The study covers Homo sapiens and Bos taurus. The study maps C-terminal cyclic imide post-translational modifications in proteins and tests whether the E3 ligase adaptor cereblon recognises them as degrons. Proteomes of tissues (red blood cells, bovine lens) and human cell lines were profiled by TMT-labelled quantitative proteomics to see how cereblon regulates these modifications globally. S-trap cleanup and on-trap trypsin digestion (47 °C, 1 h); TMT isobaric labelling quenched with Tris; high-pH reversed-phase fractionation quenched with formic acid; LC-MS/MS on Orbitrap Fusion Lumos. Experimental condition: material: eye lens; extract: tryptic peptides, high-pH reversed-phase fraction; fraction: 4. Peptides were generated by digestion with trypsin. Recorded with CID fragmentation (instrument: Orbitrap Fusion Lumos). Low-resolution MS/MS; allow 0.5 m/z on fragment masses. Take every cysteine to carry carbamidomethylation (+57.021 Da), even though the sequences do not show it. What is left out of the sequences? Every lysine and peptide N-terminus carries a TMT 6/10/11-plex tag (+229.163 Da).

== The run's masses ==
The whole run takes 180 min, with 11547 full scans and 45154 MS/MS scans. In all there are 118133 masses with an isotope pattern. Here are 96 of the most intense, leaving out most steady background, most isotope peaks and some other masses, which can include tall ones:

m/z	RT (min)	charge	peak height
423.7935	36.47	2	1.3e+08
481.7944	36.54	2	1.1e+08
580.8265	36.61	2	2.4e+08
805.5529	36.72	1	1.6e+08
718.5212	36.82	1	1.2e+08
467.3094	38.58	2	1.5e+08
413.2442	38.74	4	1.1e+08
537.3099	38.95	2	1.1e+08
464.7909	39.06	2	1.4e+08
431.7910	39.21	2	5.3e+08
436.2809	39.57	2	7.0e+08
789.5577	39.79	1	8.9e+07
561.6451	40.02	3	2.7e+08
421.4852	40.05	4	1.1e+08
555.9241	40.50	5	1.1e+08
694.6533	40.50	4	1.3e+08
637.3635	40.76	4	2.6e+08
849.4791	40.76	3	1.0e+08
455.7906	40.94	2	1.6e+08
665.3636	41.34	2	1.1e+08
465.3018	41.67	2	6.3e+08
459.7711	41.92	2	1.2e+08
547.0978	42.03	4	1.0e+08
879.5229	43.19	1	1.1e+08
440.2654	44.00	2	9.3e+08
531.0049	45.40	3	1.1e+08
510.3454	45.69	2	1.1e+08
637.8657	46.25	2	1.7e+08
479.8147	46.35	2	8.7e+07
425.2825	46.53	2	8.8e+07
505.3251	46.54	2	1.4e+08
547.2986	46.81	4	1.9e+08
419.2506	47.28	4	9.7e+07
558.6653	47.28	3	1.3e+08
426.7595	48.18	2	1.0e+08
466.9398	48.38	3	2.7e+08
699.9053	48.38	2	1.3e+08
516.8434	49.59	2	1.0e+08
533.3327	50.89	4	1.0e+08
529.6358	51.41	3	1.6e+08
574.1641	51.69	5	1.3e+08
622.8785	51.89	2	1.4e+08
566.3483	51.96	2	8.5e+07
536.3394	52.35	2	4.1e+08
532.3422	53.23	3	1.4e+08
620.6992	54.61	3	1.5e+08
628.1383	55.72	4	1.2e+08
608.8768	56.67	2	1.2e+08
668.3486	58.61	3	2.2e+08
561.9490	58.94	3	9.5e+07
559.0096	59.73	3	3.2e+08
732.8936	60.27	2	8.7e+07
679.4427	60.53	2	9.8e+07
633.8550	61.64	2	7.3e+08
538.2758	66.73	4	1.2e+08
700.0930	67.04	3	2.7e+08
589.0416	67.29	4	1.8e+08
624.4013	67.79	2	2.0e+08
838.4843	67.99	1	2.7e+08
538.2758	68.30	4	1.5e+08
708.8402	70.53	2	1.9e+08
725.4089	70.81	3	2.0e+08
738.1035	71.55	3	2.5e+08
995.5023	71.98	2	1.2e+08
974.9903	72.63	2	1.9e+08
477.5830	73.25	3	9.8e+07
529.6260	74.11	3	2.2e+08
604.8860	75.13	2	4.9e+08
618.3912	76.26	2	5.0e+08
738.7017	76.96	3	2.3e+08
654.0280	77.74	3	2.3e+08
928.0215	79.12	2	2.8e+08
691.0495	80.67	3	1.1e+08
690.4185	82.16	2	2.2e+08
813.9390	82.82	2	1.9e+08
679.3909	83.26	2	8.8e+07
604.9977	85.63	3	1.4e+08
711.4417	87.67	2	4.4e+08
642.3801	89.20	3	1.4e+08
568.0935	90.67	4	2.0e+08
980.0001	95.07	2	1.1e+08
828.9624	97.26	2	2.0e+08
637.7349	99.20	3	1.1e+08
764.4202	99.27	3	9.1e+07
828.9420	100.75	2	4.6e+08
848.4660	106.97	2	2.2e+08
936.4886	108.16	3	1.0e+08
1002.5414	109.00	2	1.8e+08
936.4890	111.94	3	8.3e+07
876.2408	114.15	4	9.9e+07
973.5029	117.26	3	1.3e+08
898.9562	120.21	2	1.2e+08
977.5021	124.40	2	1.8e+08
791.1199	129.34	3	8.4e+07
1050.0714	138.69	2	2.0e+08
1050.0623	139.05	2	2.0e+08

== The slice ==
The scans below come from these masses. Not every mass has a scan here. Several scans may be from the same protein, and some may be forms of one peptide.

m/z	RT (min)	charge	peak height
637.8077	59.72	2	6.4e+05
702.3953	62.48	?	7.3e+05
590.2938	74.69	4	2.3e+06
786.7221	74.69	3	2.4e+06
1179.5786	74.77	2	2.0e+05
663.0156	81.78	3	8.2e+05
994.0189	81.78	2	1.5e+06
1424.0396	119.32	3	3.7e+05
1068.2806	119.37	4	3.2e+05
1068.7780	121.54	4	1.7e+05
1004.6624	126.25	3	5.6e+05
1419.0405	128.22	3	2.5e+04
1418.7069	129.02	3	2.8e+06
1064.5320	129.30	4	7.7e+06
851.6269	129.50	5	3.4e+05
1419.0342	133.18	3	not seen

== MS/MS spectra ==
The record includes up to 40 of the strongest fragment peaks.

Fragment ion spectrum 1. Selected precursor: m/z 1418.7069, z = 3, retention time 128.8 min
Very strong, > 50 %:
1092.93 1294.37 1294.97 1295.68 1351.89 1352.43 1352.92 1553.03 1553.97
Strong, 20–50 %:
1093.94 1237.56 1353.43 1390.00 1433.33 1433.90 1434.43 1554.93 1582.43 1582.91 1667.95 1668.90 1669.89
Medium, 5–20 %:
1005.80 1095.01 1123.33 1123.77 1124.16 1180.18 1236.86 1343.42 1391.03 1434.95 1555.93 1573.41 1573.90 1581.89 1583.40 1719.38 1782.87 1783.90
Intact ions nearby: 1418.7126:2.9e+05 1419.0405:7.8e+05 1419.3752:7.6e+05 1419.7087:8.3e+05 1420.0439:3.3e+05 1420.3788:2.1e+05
Best match: VTLFEGENFQGCKFELNDDYPSLPSMGWASK
Estimated probability: 0.60
Source protein: Beta-crystallin A2 (CRYBA2, P26444), if the peptide is right
Peak identities: {"1005.80": "b7 or y16 2+", "1092.93": "y8", "1093.94": "y8 iso1", "1123.33": "b15 2+", "1236.86": "b17 2+", "1294.37": "b18 2+", "1351.89": "b19 2+", "1390.00": "y11", "1391.03": "y11 iso1", "1433.33": "b20 2+", "1553.03": "y12", "1553.97": "y12 iso1", "1581.89": "b23 2+", "1667.95": "y13", "1668.90": "y13 iso1", "1782.87": "y14 or y27 2+"}

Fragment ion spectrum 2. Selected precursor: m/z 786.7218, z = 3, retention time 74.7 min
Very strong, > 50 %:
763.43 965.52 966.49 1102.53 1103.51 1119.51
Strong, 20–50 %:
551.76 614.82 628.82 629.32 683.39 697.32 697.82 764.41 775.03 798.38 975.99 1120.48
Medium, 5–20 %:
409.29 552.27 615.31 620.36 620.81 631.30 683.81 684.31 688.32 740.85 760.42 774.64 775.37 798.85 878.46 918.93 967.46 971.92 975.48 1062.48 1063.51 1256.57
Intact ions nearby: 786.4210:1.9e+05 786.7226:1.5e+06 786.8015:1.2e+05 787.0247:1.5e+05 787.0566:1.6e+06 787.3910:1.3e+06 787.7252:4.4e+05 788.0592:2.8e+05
Best match: WSAWSGSAGHHSDQLLSFR
Estimated probability: 0.99
Source protein: Beta-crystallin A2 (CRYBA2, P26444)
Peak identities: {"409.29": "y3", "552.27": "y9 2+", "620.36": "y10 2+", "628.82": "b10 2+", "688.32": "b11-H2O 2+", "697.32": "b11 2+", "740.85": "b12 2+", "760.42": "b4", "763.43": "y6", "764.41": "y6 iso1", "798.38": "b13 2+", "878.46": "y7", "918.93": "b15 2+", "965.52": "y8", "966.49": "y8 iso1", "971.92": "y18 2+", "975.48": "b16 2+", "1062.48": "b8", "1063.51": "b8 iso1", "1102.53": "y9", "1103.51": "y9 iso1", "1119.51": "b9", "1120.48": "b9 iso1", "1256.57": "b10"}

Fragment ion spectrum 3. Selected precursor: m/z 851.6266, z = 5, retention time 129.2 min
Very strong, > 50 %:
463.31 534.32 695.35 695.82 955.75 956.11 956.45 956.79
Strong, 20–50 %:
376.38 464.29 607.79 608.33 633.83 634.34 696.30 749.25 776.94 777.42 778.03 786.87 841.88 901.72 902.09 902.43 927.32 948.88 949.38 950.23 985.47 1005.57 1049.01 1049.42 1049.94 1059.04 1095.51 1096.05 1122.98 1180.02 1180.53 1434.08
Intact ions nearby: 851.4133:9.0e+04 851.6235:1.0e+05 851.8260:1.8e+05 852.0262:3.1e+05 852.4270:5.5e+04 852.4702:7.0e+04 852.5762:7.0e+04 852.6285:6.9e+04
Best match: VTLFEGENFQGCKFELNDDYPSLPSMGWASK
Estimated probability: 0.90
Source protein: Beta-crystallin A2 (CRYBA2, P26444)
Peak identities: {"376.38": "y1", "463.31": "y2", "464.29": "y2 iso1", "534.32": "y3", "695.35": "y11 2+", "776.94": "y12 2+", "777.42": "y5", "948.88": "y15 2+", "985.47": "b13 2+", "1005.57": "b7 or y16 2+", "1059.04": "b14 2+", "1122.98": "b15 2+", "1180.02": "b16 2+"}

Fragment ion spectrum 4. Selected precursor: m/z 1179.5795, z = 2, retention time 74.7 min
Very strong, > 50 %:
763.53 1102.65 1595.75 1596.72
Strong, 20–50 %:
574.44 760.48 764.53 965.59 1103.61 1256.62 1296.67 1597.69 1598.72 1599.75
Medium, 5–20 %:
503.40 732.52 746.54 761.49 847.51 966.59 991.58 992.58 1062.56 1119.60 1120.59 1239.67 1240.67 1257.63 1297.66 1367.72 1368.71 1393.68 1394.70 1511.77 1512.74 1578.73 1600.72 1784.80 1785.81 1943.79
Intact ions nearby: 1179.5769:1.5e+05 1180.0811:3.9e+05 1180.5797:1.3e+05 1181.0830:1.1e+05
The same neutral mass as scan 2, in a different charge state and at about the same time. Shared peaks include scan 2's b4, b8, b9, b10, y6, y8 and y9.
Best match: WSAWSGSAGHHSDQLLSFR
Estimated probability: 0.99
Source protein: Beta-crystallin A2 (CRYBA2, P26444)
Peak identities: {"503.40": "b2", "574.44": "b3", "732.52": "a4", "746.54": "y6-NH3", "760.48": "b4", "761.49": "b4 iso1", "763.53": "y6", "764.53": "y6 iso1", "847.51": "b5", "965.59": "y8", "966.59": "y8 iso1", "991.58": "b7", "992.58": "b7 iso1", "1062.56": "b8", "1102.65": "y9", "1103.61": "y9 iso1", "1119.60": "b9", "1120.59": "b9 iso1", "1239.67": "y10", "1240.67": "y10 iso1", "1256.62": "b10", "1257.63": "b10 iso1", "1296.67": "y11", "1297.66": "y11 iso1", "1367.72": "y12", "1368.71": "y12 iso1", "1393.68": "b11", "1394.70": "b11 iso1", "1511.77": "y14", "1512.74": "y14 iso1", "1595.75": "b13", "1596.72": "b13 iso1", "1598.72": "y15", "1599.75": "y15 iso1", "1784.80": "y16"}

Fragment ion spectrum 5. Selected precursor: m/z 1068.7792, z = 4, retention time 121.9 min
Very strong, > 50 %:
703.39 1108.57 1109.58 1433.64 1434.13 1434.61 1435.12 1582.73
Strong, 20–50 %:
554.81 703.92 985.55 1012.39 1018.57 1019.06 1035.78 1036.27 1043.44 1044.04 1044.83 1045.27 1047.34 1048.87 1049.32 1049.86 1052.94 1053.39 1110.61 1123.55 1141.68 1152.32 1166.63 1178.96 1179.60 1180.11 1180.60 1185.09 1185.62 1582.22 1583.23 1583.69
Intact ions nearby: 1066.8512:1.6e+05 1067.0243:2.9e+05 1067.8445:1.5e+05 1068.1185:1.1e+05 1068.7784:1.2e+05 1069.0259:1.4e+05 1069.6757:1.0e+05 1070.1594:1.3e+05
Best match: VTLFEGEN[+0.9840]FQGCKFELNDDYPSLPSM[+15.9949]GWASK at M+1
Estimated probability: 0.45
Other candidates: VTLFEGENFQ[+0.9840]GCKFELNDDYPSLPSM[+15.9949]GWASK at M+1 (confidence 0.10)
Source protein: Beta-crystallin A2 (CRYBA2, P26444), if the peptide is right
Peak identities, taking the likeliest candidate: {"554.81": "y8 2+", "703.39": "y11 2+ or y4-NH3", "985.55": "b13 2+", "1108.57": "y8", "1109.58": "y8 iso1", "1123.55": "b15 2+", "1180.11": "b16 2+", "1434.13": "b20 2+", "1434.61": "b11-H2O", "1582.73": "b23 2+"}

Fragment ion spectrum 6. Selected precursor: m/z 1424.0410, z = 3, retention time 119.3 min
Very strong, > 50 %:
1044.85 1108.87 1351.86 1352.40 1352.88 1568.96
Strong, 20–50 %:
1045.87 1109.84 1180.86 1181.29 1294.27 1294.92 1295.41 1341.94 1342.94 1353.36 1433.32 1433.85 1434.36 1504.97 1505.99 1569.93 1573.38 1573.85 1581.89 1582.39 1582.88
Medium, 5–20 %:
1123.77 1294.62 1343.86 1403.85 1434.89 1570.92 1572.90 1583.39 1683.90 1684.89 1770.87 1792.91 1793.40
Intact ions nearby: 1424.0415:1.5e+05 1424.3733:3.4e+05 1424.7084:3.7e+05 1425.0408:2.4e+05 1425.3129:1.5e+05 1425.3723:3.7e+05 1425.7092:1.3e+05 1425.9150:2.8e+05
Best match: VTLFEGENFQGCKFELNDDYPSLPSM[+15.9949]GWASK
Estimated probability: 0.60
Source protein: Beta-crystallin A2 (CRYBA2, P26444), if the peptide is right
Peak identities: {"1294.27": "b18 2+", "1342.94": "b19-H2O 2+", "1351.86": "b19 2+", "1433.32": "b20 2+", "1568.96": "y12", "1569.93": "y12 iso1", "1572.90": "b23-H2O 2+", "1581.89": "b23 2+", "1683.90": "y13", "1684.89": "y13 iso1"}

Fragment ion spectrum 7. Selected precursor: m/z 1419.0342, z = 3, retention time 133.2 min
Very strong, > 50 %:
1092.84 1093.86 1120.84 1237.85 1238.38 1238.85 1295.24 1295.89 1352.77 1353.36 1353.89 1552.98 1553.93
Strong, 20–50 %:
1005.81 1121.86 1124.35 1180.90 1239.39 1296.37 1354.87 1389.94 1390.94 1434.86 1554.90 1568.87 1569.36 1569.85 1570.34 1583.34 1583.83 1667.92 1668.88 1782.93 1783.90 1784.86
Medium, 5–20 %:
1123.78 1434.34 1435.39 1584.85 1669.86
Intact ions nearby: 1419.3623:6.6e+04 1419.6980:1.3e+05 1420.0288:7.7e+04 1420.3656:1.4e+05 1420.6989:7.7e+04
Best match: VTLFEGEN[+0.9840]FQGCKFELNDDYPSLPSMGWASK
Estimated probability: 0.25
Other candidates: VTLFEGENFQ[+0.9840]GCKFELNDDYPSLPSMGWASK (confidence 0.25); VTLFEGENFQGCKFELN[+0.9840]DDYPSLPSMGWASK (confidence 0.20)
Too few site-determining ions to place the modification firmly.
Source protein: Beta-crystallin A2 (CRYBA2, P26444), if the peptide is right
Peak identities, taking the likeliest candidate: {"1005.81": "y16 2+ or b7", "1092.84": "y8", "1093.86": "y8 iso1", "1120.84": "b8", "1121.86": "b8 iso1", "1123.78": "b15 2+", "1389.94": "y11", "1390.94": "y11 iso1", "1434.86": "b11-H2O", "1552.98": "y12", "1553.93": "y12 iso1", "1667.92": "y13", "1668.88": "y13 iso1", "1782.93": "y14", "1783.90": "y14 iso1"}

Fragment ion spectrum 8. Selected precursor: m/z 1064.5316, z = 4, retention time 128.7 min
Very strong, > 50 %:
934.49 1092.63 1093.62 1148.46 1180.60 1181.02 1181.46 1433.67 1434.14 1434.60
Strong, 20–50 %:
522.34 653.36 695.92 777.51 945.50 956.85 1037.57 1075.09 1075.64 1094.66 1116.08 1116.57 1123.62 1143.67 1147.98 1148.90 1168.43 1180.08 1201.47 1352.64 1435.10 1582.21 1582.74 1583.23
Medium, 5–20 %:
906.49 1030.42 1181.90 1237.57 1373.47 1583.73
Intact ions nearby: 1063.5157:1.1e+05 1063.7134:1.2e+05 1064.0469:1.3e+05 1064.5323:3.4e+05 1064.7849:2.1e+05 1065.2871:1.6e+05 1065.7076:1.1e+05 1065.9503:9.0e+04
Best match: VTLFEGEN[+0.9840]FQGCKFELNDDYPSLPSMGWASK
Estimated probability: 0.40
Other candidates: VTLFEGENFQ[+0.9840]GCKFELNDDYPSLPSMGWASK (confidence 0.35)
Too few site-determining ions to place the modification firmly.
Source protein: Beta-crystallin A2 (CRYBA2, P26444), if the peptide is right
Peak identities, taking the likeliest candidate: {"777.51": "y5", "1092.63": "y8", "1123.62": "b15 2+", "1143.67": "y18 2+", "1180.60": "b16 2+", "1237.57": "b17 2+", "1352.64": "b19 2+", "1434.14": "b20 2+", "1582.74": "b23 2+"}

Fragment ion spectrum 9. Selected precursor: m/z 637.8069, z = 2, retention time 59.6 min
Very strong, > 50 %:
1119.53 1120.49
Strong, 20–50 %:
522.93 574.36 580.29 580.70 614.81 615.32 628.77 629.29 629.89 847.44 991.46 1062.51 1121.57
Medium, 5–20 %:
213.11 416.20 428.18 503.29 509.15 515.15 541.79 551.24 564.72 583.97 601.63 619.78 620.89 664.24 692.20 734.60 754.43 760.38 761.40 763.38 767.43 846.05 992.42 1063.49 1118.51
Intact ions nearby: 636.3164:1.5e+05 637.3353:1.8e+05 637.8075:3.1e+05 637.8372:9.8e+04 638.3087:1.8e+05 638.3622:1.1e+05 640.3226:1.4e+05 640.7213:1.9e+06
Relative to scan 2, this peptide measures about 1083.54 Da lighter. The peaks in common include that scan's b4, b8 and b9.
Best match: WSAWSGSAGH
Estimated probability: 0.99
Source protein: Beta-crystallin A2 (CRYBA2, P26444)
Peak identities: {"213.11": "y2", "416.20": "b1", "428.18": "y5", "503.29": "b2", "515.15": "y6", "574.36": "b3", "628.77": "parent-H2O 2+", "760.38": "b4", "847.44": "b5", "991.46": "b7", "992.42": "b7 iso1", "1062.51": "b8", "1063.49": "b8 iso1", "1119.53": "b9", "1120.49": "b9 iso1"}

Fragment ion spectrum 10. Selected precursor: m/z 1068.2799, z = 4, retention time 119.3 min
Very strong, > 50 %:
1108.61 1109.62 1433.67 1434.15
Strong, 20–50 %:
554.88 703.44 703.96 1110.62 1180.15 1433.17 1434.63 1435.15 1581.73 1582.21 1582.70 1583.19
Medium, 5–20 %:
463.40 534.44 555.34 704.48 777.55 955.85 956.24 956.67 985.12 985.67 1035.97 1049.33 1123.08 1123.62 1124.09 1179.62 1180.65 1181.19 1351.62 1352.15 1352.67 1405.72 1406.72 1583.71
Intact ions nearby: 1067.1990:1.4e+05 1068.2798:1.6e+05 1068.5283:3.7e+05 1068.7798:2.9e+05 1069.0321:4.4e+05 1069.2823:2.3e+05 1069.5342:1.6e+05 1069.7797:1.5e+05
Compared with scan 3, this peptide measures about 15.99 Da heavier. Recurring here: scan 3's b13 2+, b15 2+, b16 2+, y2, y3 and y5.
Best match: VTLFEGENFQGCKFELNDDYPSLPSM[+15.9949]GWASK
Estimated probability: 0.90
Source protein: Beta-crystallin A2 (CRYBA2, P26444)
Peak identities: {"463.40": "y2", "534.44": "y3", "554.88": "y8 2+", "703.44": "y11 2+ or y4-NH3", "777.55": "y5", "985.12": "b13 2+", "1108.61": "y8", "1109.62": "y8 iso1", "1123.08": "b15 2+", "1179.62": "b16 2+", "1352.15": "b19 2+", "1405.72": "y11", "1406.72": "y11 iso1", "1433.17": "b20 2+", "1582.21": "b23 2+"}

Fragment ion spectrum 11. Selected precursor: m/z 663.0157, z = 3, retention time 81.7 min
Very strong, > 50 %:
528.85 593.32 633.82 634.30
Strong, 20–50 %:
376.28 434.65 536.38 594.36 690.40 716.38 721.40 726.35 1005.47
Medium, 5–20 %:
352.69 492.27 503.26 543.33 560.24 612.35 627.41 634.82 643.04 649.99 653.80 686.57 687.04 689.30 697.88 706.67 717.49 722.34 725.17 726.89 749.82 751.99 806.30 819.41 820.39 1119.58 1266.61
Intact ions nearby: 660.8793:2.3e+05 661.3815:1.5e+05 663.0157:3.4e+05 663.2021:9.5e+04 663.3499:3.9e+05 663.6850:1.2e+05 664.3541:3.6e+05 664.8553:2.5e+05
Best match: VTLFEGENFQGCK
Estimated probability: 0.99
Source protein: Beta-crystallin A2 (CRYBA2, P26444)
Peak identities: {"376.28": "y1", "434.65": "y5 2+", "503.26": "b7 2+", "536.38": "y2", "543.33": "b3", "560.24": "b8 2+", "593.32": "y3", "594.36": "y3 iso1", "633.82": "b9 2+", "690.40": "b4", "697.88": "b10 2+", "721.40": "y4", "722.34": "y4 iso1", "726.35": "b11 2+", "806.30": "b12 2+", "819.41": "b5", "1005.47": "b7", "1119.58": "b8", "1266.61": "b9"}

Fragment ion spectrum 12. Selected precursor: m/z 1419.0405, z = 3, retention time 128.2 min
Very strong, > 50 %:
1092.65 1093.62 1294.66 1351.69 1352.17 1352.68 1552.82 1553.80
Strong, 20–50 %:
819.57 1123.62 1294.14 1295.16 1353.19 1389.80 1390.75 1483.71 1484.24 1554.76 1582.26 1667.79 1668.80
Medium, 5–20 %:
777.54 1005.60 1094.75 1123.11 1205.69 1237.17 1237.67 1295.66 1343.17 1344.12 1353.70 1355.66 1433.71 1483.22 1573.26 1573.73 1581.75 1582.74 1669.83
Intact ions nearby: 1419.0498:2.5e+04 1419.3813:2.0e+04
Best match: VTLFEGENFQGCKFELNDDYPSLPSMGWASK at M+1
Estimated probability: 0.45
Other candidates: VTLFEGENFQGCKFELN[+0.9840]DDYPSLPSMGWASK (confidence 0.15); VTLFEGENFQ[+0.9840]GCKFELNDDYPSLPSMGWASK (confidence 0.15); VTLFEGEN[+0.9840]FQGCKFELNDDYPSLPSMGWASK (confidence 0.10)
Source protein: Beta-crystallin A2 (CRYBA2, P26444)
Peak identities, taking the likeliest candidate: {"777.54": "y5", "819.57": "b5", "1005.60": "b7", "1092.65": "y8", "1093.62": "y8 iso1", "1123.11": "b15 2+", "1205.69": "y9", "1294.14": "b18 2+", "1351.69": "b19 2+", "1389.80": "y11", "1390.75": "y11 iso1", "1552.82": "y12", "1553.80": "y12 iso1", "1582.26": "b23 2+", "1667.79": "y13", "1668.80": "y13 iso1"}

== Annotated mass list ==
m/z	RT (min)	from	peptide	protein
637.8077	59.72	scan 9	WSAWSGSAGH	CRYBA2
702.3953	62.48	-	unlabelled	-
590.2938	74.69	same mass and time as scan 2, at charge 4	WSAWSGSAGHHSDQLLSFR	CRYBA2
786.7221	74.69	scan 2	WSAWSGSAGHHSDQLLSFR	CRYBA2
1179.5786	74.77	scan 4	WSAWSGSAGHHSDQLLSFR	CRYBA2
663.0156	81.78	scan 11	VTLFEGENFQGCK	CRYBA2
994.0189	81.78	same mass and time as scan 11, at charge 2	VTLFEGENFQGCK	CRYBA2
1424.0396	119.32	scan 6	VTLFEGENFQGCKFELNDDYPSLPSM[+15.9949]GWASK (uncertain)	CRYBA2, if the peptide is right
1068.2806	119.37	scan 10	VTLFEGENFQGCKFELNDDYPSLPSM[+15.9949]GWASK	CRYBA2
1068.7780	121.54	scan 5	VTLFEGEN[+0.9840]FQGCKFELNDDYPSLPSM[+15.9949]GWASK at M+1 (only a guess)	CRYBA2, if the peptide is right
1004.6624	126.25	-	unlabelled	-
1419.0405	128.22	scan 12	VTLFEGENFQGCKFELNDDYPSLPSMGWASK at M+1 (modification uncertain)	CRYBA2
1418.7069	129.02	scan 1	VTLFEGENFQGCKFELNDDYPSLPSMGWASK (uncertain)	CRYBA2, if the peptide is right
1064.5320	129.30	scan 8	VTLFEGEN[+0.9840]FQGCKFELNDDYPSLPSMGWASK (only a guess)	CRYBA2, if the peptide is right
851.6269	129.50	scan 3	VTLFEGENFQGCKFELNDDYPSLPSMGWASK	CRYBA2
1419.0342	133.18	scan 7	VTLFEGEN[+0.9840]FQGCKFELNDDYPSLPSMGWASK (only a guess)	CRYBA2, if the peptide is right

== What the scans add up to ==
- Scans 2, 3, 4, 9, 10, 11 and 12: 4 peptides of Beta-crystallin A2 (CRYBA2, P26444). These scans cover residues 78-96 and 108-138 of its 197 residues. Scans 1, 5, 6, 7 and 8 may belong here too.